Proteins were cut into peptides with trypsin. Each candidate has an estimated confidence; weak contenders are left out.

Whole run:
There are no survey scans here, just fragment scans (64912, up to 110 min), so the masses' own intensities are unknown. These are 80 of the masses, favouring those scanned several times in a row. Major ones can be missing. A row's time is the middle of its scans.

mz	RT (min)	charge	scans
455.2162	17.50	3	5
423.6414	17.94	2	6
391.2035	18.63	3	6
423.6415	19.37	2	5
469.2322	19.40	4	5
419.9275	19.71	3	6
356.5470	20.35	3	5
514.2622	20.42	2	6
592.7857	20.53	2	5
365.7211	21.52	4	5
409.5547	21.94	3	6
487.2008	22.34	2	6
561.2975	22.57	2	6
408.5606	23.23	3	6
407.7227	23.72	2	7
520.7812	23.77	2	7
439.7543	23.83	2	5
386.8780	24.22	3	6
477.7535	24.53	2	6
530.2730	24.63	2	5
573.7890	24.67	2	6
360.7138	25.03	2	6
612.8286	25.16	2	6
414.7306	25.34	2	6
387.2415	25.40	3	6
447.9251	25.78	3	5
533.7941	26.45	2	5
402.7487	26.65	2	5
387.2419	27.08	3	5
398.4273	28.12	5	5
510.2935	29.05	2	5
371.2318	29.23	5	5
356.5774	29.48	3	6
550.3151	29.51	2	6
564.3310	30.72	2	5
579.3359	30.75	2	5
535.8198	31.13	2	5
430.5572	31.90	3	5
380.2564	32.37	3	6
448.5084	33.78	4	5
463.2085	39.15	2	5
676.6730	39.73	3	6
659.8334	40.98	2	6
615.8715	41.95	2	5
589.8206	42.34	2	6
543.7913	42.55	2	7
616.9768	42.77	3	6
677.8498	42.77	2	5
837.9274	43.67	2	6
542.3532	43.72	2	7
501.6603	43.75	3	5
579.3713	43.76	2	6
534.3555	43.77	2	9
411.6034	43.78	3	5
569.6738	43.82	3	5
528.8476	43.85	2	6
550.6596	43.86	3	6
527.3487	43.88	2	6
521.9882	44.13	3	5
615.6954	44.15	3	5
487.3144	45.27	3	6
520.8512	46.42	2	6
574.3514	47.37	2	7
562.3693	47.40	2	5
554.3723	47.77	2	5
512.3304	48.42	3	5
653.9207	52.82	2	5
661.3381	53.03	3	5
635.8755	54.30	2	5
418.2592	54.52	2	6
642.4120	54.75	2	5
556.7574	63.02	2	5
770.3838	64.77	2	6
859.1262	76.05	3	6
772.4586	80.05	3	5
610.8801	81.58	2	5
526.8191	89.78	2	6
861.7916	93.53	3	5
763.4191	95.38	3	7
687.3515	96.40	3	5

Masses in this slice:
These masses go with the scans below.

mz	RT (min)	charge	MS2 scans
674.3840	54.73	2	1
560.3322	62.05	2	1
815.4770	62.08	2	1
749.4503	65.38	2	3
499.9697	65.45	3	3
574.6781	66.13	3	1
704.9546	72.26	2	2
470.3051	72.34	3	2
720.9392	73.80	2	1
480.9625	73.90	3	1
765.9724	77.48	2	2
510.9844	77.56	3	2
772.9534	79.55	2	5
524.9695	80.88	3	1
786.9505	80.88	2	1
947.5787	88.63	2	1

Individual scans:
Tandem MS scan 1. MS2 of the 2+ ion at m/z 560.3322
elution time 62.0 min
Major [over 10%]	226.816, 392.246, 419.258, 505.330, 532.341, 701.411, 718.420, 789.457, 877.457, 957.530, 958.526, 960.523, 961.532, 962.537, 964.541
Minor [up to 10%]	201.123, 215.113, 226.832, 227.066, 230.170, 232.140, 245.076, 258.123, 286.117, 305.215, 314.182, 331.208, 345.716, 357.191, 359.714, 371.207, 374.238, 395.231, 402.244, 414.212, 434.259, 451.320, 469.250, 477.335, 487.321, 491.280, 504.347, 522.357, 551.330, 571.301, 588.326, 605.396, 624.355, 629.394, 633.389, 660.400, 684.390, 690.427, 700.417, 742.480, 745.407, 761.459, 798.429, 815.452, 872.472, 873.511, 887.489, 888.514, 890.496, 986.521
Peaks accounted for: 232.140 -> y(2) +GR, 331.208 -> y(3) +V, 402.244 -> y(4) +A, 588.326 -> y(5) +W, 701.411 -> y(6) +I, 419.258 -> b(1) +[TMTpro]-N, 532.341 -> b(2) +I, 718.420 -> b(3) +W, 789.457 -> b(4) +A, 888.514 -> b(5) +V, 215.113 -> y(2)-NH3, 314.182 -> y(3)-NH3, 571.301 -> y(5)-NH3, 684.390 -> y(6)-NH3, 700.417 -> b(3)-H2O, 504.347 -> a(2), 690.427 -> a(3), 761.459 -> a(4), 551.330 -> parent-H2O^2+, 357.191 -> internal WAV, 371.207 -> internal IWA, 414.212 -> internal WAVG, 305.215 -> tag ion
Sequence: [TMTpro]-NIWAVGR 0.99

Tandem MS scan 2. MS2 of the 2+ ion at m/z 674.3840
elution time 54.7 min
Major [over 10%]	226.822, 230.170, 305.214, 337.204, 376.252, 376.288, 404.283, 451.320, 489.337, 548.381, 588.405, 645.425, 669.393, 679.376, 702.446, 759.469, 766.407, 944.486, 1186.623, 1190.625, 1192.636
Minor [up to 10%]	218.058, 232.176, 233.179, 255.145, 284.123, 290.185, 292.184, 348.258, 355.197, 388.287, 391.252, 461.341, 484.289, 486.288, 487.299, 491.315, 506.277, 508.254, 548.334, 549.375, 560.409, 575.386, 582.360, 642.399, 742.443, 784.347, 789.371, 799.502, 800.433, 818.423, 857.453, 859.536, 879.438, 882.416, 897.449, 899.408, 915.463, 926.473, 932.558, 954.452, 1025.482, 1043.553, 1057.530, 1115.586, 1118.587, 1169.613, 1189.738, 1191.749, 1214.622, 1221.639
Peaks accounted for: 451.320 -> y(1) +K[TMTpro], 582.360 -> y(2) +M, 669.393 -> y(3) +S, 800.433 -> y(4) +M, 857.453 -> y(5) +G, 944.486 -> y(6) +S, 404.283 -> b(1) +[TMTpro]-V, 491.315 -> b(2) +S, 548.334 -> b(3) +G, 679.376 -> b(4) +M, 766.407 -> b(5) +S, 897.449 -> b(6) +M, 926.473 -> y(6)-H2O, 879.438 -> b(6)-H2O, 376.288 -> a(1), 305.214 -> tag ion
Sequence: [TMTpro]-VSGMSMK[TMTpro] 0.99
Likely interfering peptide: [TMTpro]-ALVNPPK[TMTpro], 2+, precursor 673.94. Ions: 489.337 -> b(2), 588.405 -> b(3), 645.425 -> y(3), 702.446 -> b(4), 759.469 -> y(4), 799.502 -> b(5)

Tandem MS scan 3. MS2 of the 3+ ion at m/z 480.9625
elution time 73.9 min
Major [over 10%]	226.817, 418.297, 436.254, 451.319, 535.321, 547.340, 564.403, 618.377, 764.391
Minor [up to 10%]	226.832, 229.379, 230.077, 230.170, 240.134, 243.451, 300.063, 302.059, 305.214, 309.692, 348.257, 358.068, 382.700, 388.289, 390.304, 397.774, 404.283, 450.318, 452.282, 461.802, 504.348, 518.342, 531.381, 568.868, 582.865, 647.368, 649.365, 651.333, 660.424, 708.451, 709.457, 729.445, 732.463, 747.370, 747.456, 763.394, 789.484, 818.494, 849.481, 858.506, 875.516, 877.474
Peaks accounted for: 451.319 -> y(1) +K[TMTpro], 564.403 -> y(2) +L, 436.254 -> b(1) +[TMTpro]-M, 535.321 -> b(2) +V, 649.365 -> b(3) +N, 764.391 -> b(4) +D, 877.474 -> b(5) +L, 747.370 -> b(4)-NH3, 849.481 -> a(5), 230.077 -> internal ND, 305.214 -> tag ion
Sequence: [TMTpro]-MVNDLLK[TMTpro] 0.99

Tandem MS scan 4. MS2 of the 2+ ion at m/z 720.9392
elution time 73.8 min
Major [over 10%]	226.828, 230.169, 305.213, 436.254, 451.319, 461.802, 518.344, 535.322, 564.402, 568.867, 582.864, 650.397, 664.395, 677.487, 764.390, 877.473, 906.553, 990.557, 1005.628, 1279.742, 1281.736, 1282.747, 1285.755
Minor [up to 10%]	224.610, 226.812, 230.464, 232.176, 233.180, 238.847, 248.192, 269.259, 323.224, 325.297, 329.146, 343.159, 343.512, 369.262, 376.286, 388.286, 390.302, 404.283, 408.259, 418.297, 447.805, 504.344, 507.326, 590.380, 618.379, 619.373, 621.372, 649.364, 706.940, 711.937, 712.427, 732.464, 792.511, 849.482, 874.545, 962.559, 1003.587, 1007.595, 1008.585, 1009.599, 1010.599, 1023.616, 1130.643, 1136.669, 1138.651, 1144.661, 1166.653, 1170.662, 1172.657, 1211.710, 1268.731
The same neutral mass as scan 3, at another charge and at about the same time. The peaks in common include scan 3's b(1), b(2), b(3), b(4), b(5), y(1) and y(2).
Peaks accounted for: 451.319 -> y(1) +K[TMTpro], 564.402 -> y(2) +L, 677.487 -> y(3) +L, 792.511 -> y(4) +D, 906.553 -> y(5) +N, 1005.628 -> y(6) +V, 436.254 -> b(1) +[TMTpro]-M, 535.322 -> b(2) +V, 649.364 -> b(3) +N, 764.390 -> b(4) +D, 877.473 -> b(5) +L, 990.557 -> b(6) +L, 408.259 -> a(1), 507.326 -> a(2), 621.372 -> a(3), 849.482 -> a(5), 962.559 -> a(6), 711.937 -> parent-H2O^2+, 712.427 -> parent-NH3^2+, 329.146 -> internal VND, 343.159 -> internal NDL, 305.213 -> tag ion
Sequence: [TMTpro]-MVNDLLK[TMTpro] 0.99

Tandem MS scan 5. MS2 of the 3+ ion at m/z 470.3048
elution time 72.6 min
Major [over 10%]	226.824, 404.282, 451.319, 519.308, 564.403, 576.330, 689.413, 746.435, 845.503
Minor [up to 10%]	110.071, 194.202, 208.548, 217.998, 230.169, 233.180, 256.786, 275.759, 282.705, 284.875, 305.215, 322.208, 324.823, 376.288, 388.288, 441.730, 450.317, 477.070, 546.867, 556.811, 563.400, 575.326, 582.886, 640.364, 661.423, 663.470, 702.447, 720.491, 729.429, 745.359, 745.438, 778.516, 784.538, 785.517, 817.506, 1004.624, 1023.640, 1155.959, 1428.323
Peaks accounted for: 451.319 -> y(1) +K[TMTpro], 564.403 -> y(2) +L, 282.705 -> y(2)^2+, 663.470 -> y(3) +V, 720.491 -> y(4) +G, 404.282 -> b(1) +[TMTpro]-V, 519.308 -> b(2) +D, 576.330 -> b(3) +G, 689.413 -> b(4) +L, 746.435 -> b(5) +G, 845.503 -> b(6) +V, 376.288 -> a(1), 661.423 -> a(4), 817.506 -> a(6), 305.215 -> tag ion
Sequence: [TMTpro]-VDGLGVLK[TMTpro] 0.99

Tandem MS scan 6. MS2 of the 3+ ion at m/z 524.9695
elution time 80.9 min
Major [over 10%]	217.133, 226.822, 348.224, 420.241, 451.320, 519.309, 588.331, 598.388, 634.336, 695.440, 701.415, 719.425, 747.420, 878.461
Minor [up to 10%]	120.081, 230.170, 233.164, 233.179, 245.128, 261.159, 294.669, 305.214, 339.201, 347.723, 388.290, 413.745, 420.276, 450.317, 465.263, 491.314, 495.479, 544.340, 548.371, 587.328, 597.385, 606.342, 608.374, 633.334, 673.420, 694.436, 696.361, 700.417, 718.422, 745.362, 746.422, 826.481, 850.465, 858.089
Peaks accounted for: 451.320 -> y(1) +K[TMTpro], 598.388 -> y(2) +F, 695.440 -> y(3) +P, 348.224 -> y(3)^2+, 826.481 -> y(4) +M, 413.745 -> y(4)^2+, 420.241 -> b(1) +[TMTpro]-D, 519.309 -> b(2) +V, 634.336 -> b(3) +S[Formyl], 747.420 -> b(4) +I, 878.461 -> b(5) +M, 491.314 -> a(2), 606.342 -> a(3), 719.425 -> a(4), 850.465 -> a(5), 217.133 -> internal PF-CO, 245.128 -> internal PF, 120.081 -> immonium F, 305.214 -> tag ion
Sequence: [TMTpro]-DVS[Formyl]IMPFK[TMTpro] 0.75

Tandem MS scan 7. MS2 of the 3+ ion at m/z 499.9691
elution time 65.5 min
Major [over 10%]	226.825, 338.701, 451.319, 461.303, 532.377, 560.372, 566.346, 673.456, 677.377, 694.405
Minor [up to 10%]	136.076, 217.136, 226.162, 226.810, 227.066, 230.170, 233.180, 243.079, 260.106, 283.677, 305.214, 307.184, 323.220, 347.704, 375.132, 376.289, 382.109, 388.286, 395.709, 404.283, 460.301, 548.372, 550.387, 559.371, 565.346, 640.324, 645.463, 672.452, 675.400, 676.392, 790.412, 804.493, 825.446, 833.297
Peaks accounted for: 451.319 -> y(1) +K[TMTpro], 226.162 -> y(1)^2+, 566.346 -> y(2) +D, 283.677 -> y(2)^2+, 694.405 -> y(3) +Q, 347.704 -> y(3)^2+, 825.446 -> y(4) +M, 404.283 -> b(1) +[TMTpro]-V, 461.303 -> b(2) +G, 560.372 -> b(3) +V, 673.456 -> b(4) +I, 804.493 -> b(5) +M, 676.392 -> y(3)-H2O, 677.377 -> y(3)-NH3, 338.701 -> y(3)-H2O^2+, 376.289 -> a(1), 532.377 -> a(3), 645.463 -> a(4), 260.106 -> internal MQ, 375.132 -> internal MQD, 305.214 -> tag ion
Sequence: [TMTpro]-VGVIMQDK[TMTpro] 0.99

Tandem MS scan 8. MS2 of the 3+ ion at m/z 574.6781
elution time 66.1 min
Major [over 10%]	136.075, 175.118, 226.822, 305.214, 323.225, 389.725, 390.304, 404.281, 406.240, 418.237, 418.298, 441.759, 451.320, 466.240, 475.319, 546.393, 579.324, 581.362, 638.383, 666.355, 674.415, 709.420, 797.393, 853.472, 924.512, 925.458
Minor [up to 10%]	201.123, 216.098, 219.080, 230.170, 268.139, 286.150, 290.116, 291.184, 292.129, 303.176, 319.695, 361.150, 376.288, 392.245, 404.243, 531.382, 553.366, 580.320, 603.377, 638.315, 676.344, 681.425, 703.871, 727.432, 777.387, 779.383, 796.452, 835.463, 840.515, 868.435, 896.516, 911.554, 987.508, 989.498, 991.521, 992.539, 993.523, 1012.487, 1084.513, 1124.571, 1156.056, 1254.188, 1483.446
Peaks accounted for: 451.320 -> y(1) +K[TMTpro], 727.432 -> y(3) +FE, 840.515 -> y(4) +I, 911.554 -> y(5) +A, 603.377 -> b(3) +[TMTpro]-GQL, 674.415 -> b(4) +A, 406.240 -> b(5)^2+ +H, 441.759 -> b(6)^2+ +A, 709.420 -> y(3)-H2O, 305.214 -> tag ion
Sequence: [TMTpro]-GQLAHAIFEK[TMTpro] 0.70 / [TMTpro]-GQLAHALFEK[TMTpro] 0.20
Likely interfering peptide: [TMTpro]-LYGASGAMSIYQR, 3+, precursor 574.30. Ions: 175.118 -> y(1), 303.176 -> y(2), 466.240 -> y(3), 579.324 -> y(4), 581.362 -> b(2), 638.383 -> b(3), 666.355 -> y(5), 796.452 -> b(5), 797.393 -> y(6), 853.472 -> b(6), 868.435 -> y(7), 924.512 -> b(7), 925.458 -> y(8), 1012.487 -> y(9)

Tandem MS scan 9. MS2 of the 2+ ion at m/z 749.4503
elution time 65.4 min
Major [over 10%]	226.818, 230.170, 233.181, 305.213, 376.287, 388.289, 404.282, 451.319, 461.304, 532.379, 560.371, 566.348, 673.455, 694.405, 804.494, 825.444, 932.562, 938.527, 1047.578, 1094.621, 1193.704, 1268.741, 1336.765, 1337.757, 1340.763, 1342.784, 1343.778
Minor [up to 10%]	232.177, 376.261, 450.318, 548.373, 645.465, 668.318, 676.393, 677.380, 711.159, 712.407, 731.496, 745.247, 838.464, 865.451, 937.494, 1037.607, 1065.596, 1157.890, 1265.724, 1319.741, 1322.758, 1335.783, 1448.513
Same neutral mass as scan 7, at another charge and at about the same time. The peaks in common include scan 7's b(2), b(3), b(4), b(5), y(1), y(2), y(3) and y(4).
Peaks accounted for: 451.319 -> y(1) +K[TMTpro], 566.348 -> y(2) +D, 694.405 -> y(3) +Q, 825.444 -> y(4) +M, 938.527 -> y(5) +I, 1037.607 -> y(6) +V, 1094.621 -> y(7) +G, 404.282 -> b(1) +[TMTpro]-V, 461.304 -> b(2) +G, 560.371 -> b(3) +V, 673.455 -> b(4) +I, 804.494 -> b(5) +M, 932.562 -> b(6) +Q, 1047.578 -> b(7) +D, 676.393 -> y(3)-H2O, 677.380 -> y(3)-NH3, 376.287 -> a(1), 532.379 -> a(3), 645.465 -> a(4), 305.213 -> tag ion
Sequence: [TMTpro]-VGVIMQDK[TMTpro] 0.99

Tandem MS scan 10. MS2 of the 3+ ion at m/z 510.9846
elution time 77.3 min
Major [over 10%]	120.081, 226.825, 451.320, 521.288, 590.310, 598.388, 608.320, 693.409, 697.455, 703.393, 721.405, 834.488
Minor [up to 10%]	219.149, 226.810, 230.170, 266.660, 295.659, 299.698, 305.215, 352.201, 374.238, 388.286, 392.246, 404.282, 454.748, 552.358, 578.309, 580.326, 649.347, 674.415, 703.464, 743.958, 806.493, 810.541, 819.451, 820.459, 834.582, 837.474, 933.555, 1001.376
Peaks accounted for: 451.320 -> y(1) +K[TMTpro], 598.388 -> y(2) +F, 299.698 -> y(2)^2+, 697.455 -> y(3) +V, 810.541 -> y(4) +I, 392.246 -> b(1) +[TMTpro]-S, 521.288 -> b(2) +E, 608.320 -> b(3) +S, 721.405 -> b(4) +L, 834.488 -> b(5) +I, 933.555 -> b(6) +V, 590.310 -> b(3)-H2O, 703.393 -> b(4)-H2O, 580.326 -> a(3), 693.409 -> a(4), 806.493 -> a(5), 120.081 -> immonium F, 305.215 -> tag ion
Sequence: [TMTpro]-SESLIVFK[TMTpro] 0.99

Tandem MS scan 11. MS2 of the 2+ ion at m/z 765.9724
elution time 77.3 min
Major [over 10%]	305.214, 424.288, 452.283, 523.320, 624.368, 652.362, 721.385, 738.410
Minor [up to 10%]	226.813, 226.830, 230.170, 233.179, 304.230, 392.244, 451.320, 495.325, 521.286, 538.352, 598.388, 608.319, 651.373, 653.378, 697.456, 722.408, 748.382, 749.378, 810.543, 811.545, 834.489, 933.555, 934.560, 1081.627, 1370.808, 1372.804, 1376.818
The same neutral mass as scan 10, at another charge and at about the same time. The peaks in common include scan 10's b(2), b(3), b(5), b(6), y(1), y(2), y(3) and y(4).
Peaks accounted for: 451.320 -> y(1) +K[TMTpro], 598.388 -> y(2) +F, 697.456 -> y(3) +V, 810.543 -> y(4) +I, 392.244 -> b(1) +[TMTpro]-S, 521.286 -> b(2) +E, 608.319 -> b(3) +S, 834.489 -> b(5) +LI, 933.555 -> b(6) +V, 305.214 -> tag ion, 811.545 -> y(4) M+1, 934.560 -> b(6) M+1
Sequence: [TMTpro]-SESLIVFK[TMTpro] 0.90

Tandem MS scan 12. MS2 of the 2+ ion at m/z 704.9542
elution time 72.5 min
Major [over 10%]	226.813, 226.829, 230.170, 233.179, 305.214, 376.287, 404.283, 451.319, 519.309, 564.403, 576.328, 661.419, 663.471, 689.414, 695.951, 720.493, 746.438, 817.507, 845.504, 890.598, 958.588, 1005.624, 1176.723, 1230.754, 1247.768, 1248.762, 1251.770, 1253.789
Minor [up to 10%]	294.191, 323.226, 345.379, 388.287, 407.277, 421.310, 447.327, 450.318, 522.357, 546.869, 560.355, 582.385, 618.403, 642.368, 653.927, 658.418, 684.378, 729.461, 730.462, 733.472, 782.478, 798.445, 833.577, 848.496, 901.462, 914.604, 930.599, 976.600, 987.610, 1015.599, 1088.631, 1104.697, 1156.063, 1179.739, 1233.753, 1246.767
Same neutral mass as scan 5, at another charge and at about the same time. Shared peaks include that scan's b(3), b(4), b(5), b(6), y(1), y(2), y(3) and y(4).
Peaks accounted for: 451.319 -> y(1) +K[TMTpro], 564.403 -> y(2) +L, 663.471 -> y(3) +V, 720.493 -> y(4) +G, 833.577 -> y(5) +L, 890.598 -> y(6) +G, 1005.624 -> y(7) +D, 404.283 -> b(1) +[TMTpro]-V, 519.309 -> b(2) +D, 576.328 -> b(3) +G, 689.414 -> b(4) +L, 746.438 -> b(5) +G, 845.504 -> b(6) +V, 958.588 -> b(7) +L, 987.610 -> y(7)-H2O, 376.287 -> a(1), 661.419 -> a(4), 817.507 -> a(6), 695.951 -> parent-H2O^2+, 305.214 -> tag ion
Sequence: [TMTpro]-VDGLGVLK[TMTpro] 0.99

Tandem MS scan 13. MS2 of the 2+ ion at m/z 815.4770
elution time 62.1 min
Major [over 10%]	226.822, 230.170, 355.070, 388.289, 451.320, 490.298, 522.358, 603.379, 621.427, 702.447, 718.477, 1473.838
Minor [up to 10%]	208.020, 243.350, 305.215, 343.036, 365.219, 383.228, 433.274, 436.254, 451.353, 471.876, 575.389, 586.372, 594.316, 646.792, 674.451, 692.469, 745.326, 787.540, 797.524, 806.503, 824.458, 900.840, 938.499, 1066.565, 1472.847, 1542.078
Peaks accounted for: 451.320 -> y(1) +K[TMTpro], 621.427 -> y(3) +GL, 692.469 -> y(4) +A, 806.503 -> y(5) +N, 436.254 -> b(1) +[TMTpro]-M, 824.458 -> b(5), 938.499 -> b(6) +N, 1066.565 -> b(8) +AG, 674.451 -> y(4)-H2O, 305.215 -> tag ion
Sequence: [TMTpro]-MTSSLNAGLK[TMTpro] 0.90

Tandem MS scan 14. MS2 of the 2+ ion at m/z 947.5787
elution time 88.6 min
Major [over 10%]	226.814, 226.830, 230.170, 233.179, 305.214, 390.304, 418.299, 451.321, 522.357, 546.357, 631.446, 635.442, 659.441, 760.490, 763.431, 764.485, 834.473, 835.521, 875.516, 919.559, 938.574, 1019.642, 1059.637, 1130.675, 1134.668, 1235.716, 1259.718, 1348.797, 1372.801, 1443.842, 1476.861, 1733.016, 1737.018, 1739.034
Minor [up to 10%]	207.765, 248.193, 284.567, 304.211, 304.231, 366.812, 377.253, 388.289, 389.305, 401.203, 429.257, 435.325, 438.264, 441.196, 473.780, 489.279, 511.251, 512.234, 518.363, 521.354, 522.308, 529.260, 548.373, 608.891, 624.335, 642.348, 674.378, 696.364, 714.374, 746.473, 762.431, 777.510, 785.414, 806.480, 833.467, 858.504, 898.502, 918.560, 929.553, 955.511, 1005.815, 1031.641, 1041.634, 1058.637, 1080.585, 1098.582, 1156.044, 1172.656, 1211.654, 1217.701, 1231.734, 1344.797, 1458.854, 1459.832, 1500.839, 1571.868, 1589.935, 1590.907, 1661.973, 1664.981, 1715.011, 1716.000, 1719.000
Peaks accounted for: 451.321 -> y(1) +K[TMTpro], 522.357 -> y(2) +A, 635.442 -> y(3) +L, 764.485 -> y(4) +E, 835.521 -> y(5) +A, 1019.642 -> y(7) +AI, 1134.668 -> y(8) +D, 1235.716 -> y(9) +T, 1348.797 -> y(10) +L, 1476.861 -> y(11) +Q, 418.299 -> b(1) +[TMTpro]-I, 546.357 -> b(2) +Q, 659.441 -> b(3) +L, 760.490 -> b(4) +T, 875.516 -> b(5) +D, 1059.637 -> b(7) +AI, 1130.675 -> b(8) +A, 1259.718 -> b(9) +E, 1372.801 -> b(10) +L, 1443.842 -> b(11) +A, 746.473 -> y(4)-H2O, 1217.701 -> y(9)-H2O, 1458.854 -> y(11)-H2O, 1459.832 -> y(11)-NH3, 1041.634 -> b(7)-H2O, 390.304 -> a(1), 518.363 -> a(2), 631.446 -> a(3), 1031.641 -> a(7), 938.574 -> parent-H2O^2+, 401.203 -> internal LTDA, 305.214 -> tag ion
Sequence: [TMTpro]-IQLTDAIAELAK[TMTpro] 0.99

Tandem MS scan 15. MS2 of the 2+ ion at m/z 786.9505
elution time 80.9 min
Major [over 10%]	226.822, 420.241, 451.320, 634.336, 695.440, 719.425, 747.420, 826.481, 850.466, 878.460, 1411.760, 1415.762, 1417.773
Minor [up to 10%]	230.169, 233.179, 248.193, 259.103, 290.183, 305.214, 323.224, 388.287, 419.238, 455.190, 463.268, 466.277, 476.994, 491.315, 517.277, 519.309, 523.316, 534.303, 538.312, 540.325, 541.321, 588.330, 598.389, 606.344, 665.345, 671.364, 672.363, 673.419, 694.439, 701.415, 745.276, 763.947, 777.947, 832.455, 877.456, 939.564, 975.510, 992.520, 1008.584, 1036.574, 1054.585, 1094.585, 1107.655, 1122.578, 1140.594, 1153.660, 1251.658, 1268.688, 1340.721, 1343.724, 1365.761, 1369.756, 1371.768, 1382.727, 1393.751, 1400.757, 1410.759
Peaks accounted for: 451.320 -> y(1) +K[TMTpro], 598.389 -> y(2) +F, 695.440 -> y(3) +P, 826.481 -> y(4) +M, 939.564 -> y(5) +I, 1054.585 -> y(6) +S[Formyl], 1153.660 -> y(7) +V, 420.241 -> b(1) +[TMTpro]-D, 519.309 -> b(2) +V, 634.336 -> b(3) +S[Formyl], 747.420 -> b(4) +I, 878.460 -> b(5) +M, 975.510 -> b(6) +P, 1122.578 -> b(7) +F, 1036.574 -> y(6)-H2O, 491.315 -> a(2), 606.344 -> a(3), 719.425 -> a(4), 850.466 -> a(5), 1094.585 -> a(7), 777.947 -> parent-H2O^2+, 305.214 -> tag ion
Sequence: [TMTpro]-DVS[Formyl]IMPFK[TMTpro] 0.90

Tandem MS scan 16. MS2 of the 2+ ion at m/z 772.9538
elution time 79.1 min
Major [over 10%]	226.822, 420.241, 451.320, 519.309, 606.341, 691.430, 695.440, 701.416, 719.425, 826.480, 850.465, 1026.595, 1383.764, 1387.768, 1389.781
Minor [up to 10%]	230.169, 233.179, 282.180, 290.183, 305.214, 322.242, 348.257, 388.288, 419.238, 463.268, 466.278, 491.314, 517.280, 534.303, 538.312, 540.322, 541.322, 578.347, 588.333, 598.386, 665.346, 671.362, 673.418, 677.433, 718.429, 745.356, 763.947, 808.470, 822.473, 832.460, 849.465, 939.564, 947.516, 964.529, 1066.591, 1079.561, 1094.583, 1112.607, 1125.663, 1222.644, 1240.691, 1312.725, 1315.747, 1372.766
Against scan 15, this peptide measures about 27.99 Da lighter. The peaks in common include that scan's b(1), b(2), y(1), y(2), y(3), y(4) and y(5). Moved by the same mass: that scan's b(3) to 606.341, b(4) to 719.425, b(5) to 850.465, b(6) to 947.516, b(7) to 1094.583.
Peaks accounted for: 451.320 -> y(1) +K[TMTpro], 598.386 -> y(2) +F, 695.440 -> y(3) +P, 826.480 -> y(4) +M, 939.564 -> y(5) +I, 1026.595 -> y(6) +S, 1125.663 -> y(7) +V, 420.241 -> b(1) +[TMTpro]-D, 519.309 -> b(2) +V, 606.341 -> b(3) +S, 719.425 -> b(4) +I, 850.465 -> b(5) +M, 947.516 -> b(6) +P, 1094.583 -> b(7) +F, 677.433 -> y(3)-H2O, 808.470 -> y(4)-H2O, 588.333 -> b(3)-H2O, 701.416 -> b(4)-H2O, 832.460 -> b(5)-H2O, 491.314 -> a(2), 578.347 -> a(3), 691.430 -> a(4), 822.473 -> a(5), 1066.591 -> a(7), 763.947 -> parent-H2O^2+, 305.214 -> tag ion
Sequence: [TMTpro]-DVSIMPFK[TMTpro] 0.99

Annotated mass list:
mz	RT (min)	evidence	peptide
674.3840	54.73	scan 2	[TMTpro]-VSGMSMK[TMTpro]
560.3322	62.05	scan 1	[TMTpro]-NIWAVGR
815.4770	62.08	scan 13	[TMTpro]-MTSSLNAGLK[TMTpro]
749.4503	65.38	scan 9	[TMTpro]-VGVIMQDK[TMTpro]
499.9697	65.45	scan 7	[TMTpro]-VGVIMQDK[TMTpro]
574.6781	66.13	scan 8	[TMTpro]-GQLAHAIFEK[TMTpro] (I or L uncertain)
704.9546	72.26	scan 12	[TMTpro]-VDGLGVLK[TMTpro]
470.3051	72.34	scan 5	[TMTpro]-VDGLGVLK[TMTpro]
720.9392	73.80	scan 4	[TMTpro]-MVNDLLK[TMTpro]
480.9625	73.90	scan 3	[TMTpro]-MVNDLLK[TMTpro]
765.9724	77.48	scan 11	[TMTpro]-SESLIVFK[TMTpro]
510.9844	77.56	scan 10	[TMTpro]-SESLIVFK[TMTpro]
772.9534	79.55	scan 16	[TMTpro]-DVSIMPFK[TMTpro]
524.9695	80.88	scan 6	[TMTpro]-DVS[Formyl]IMPFK[TMTpro] (uncertain)
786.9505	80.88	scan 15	[TMTpro]-DVS[Formyl]IMPFK[TMTpro]
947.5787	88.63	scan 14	[TMTpro]-IQLTDAIAELAK[TMTpro]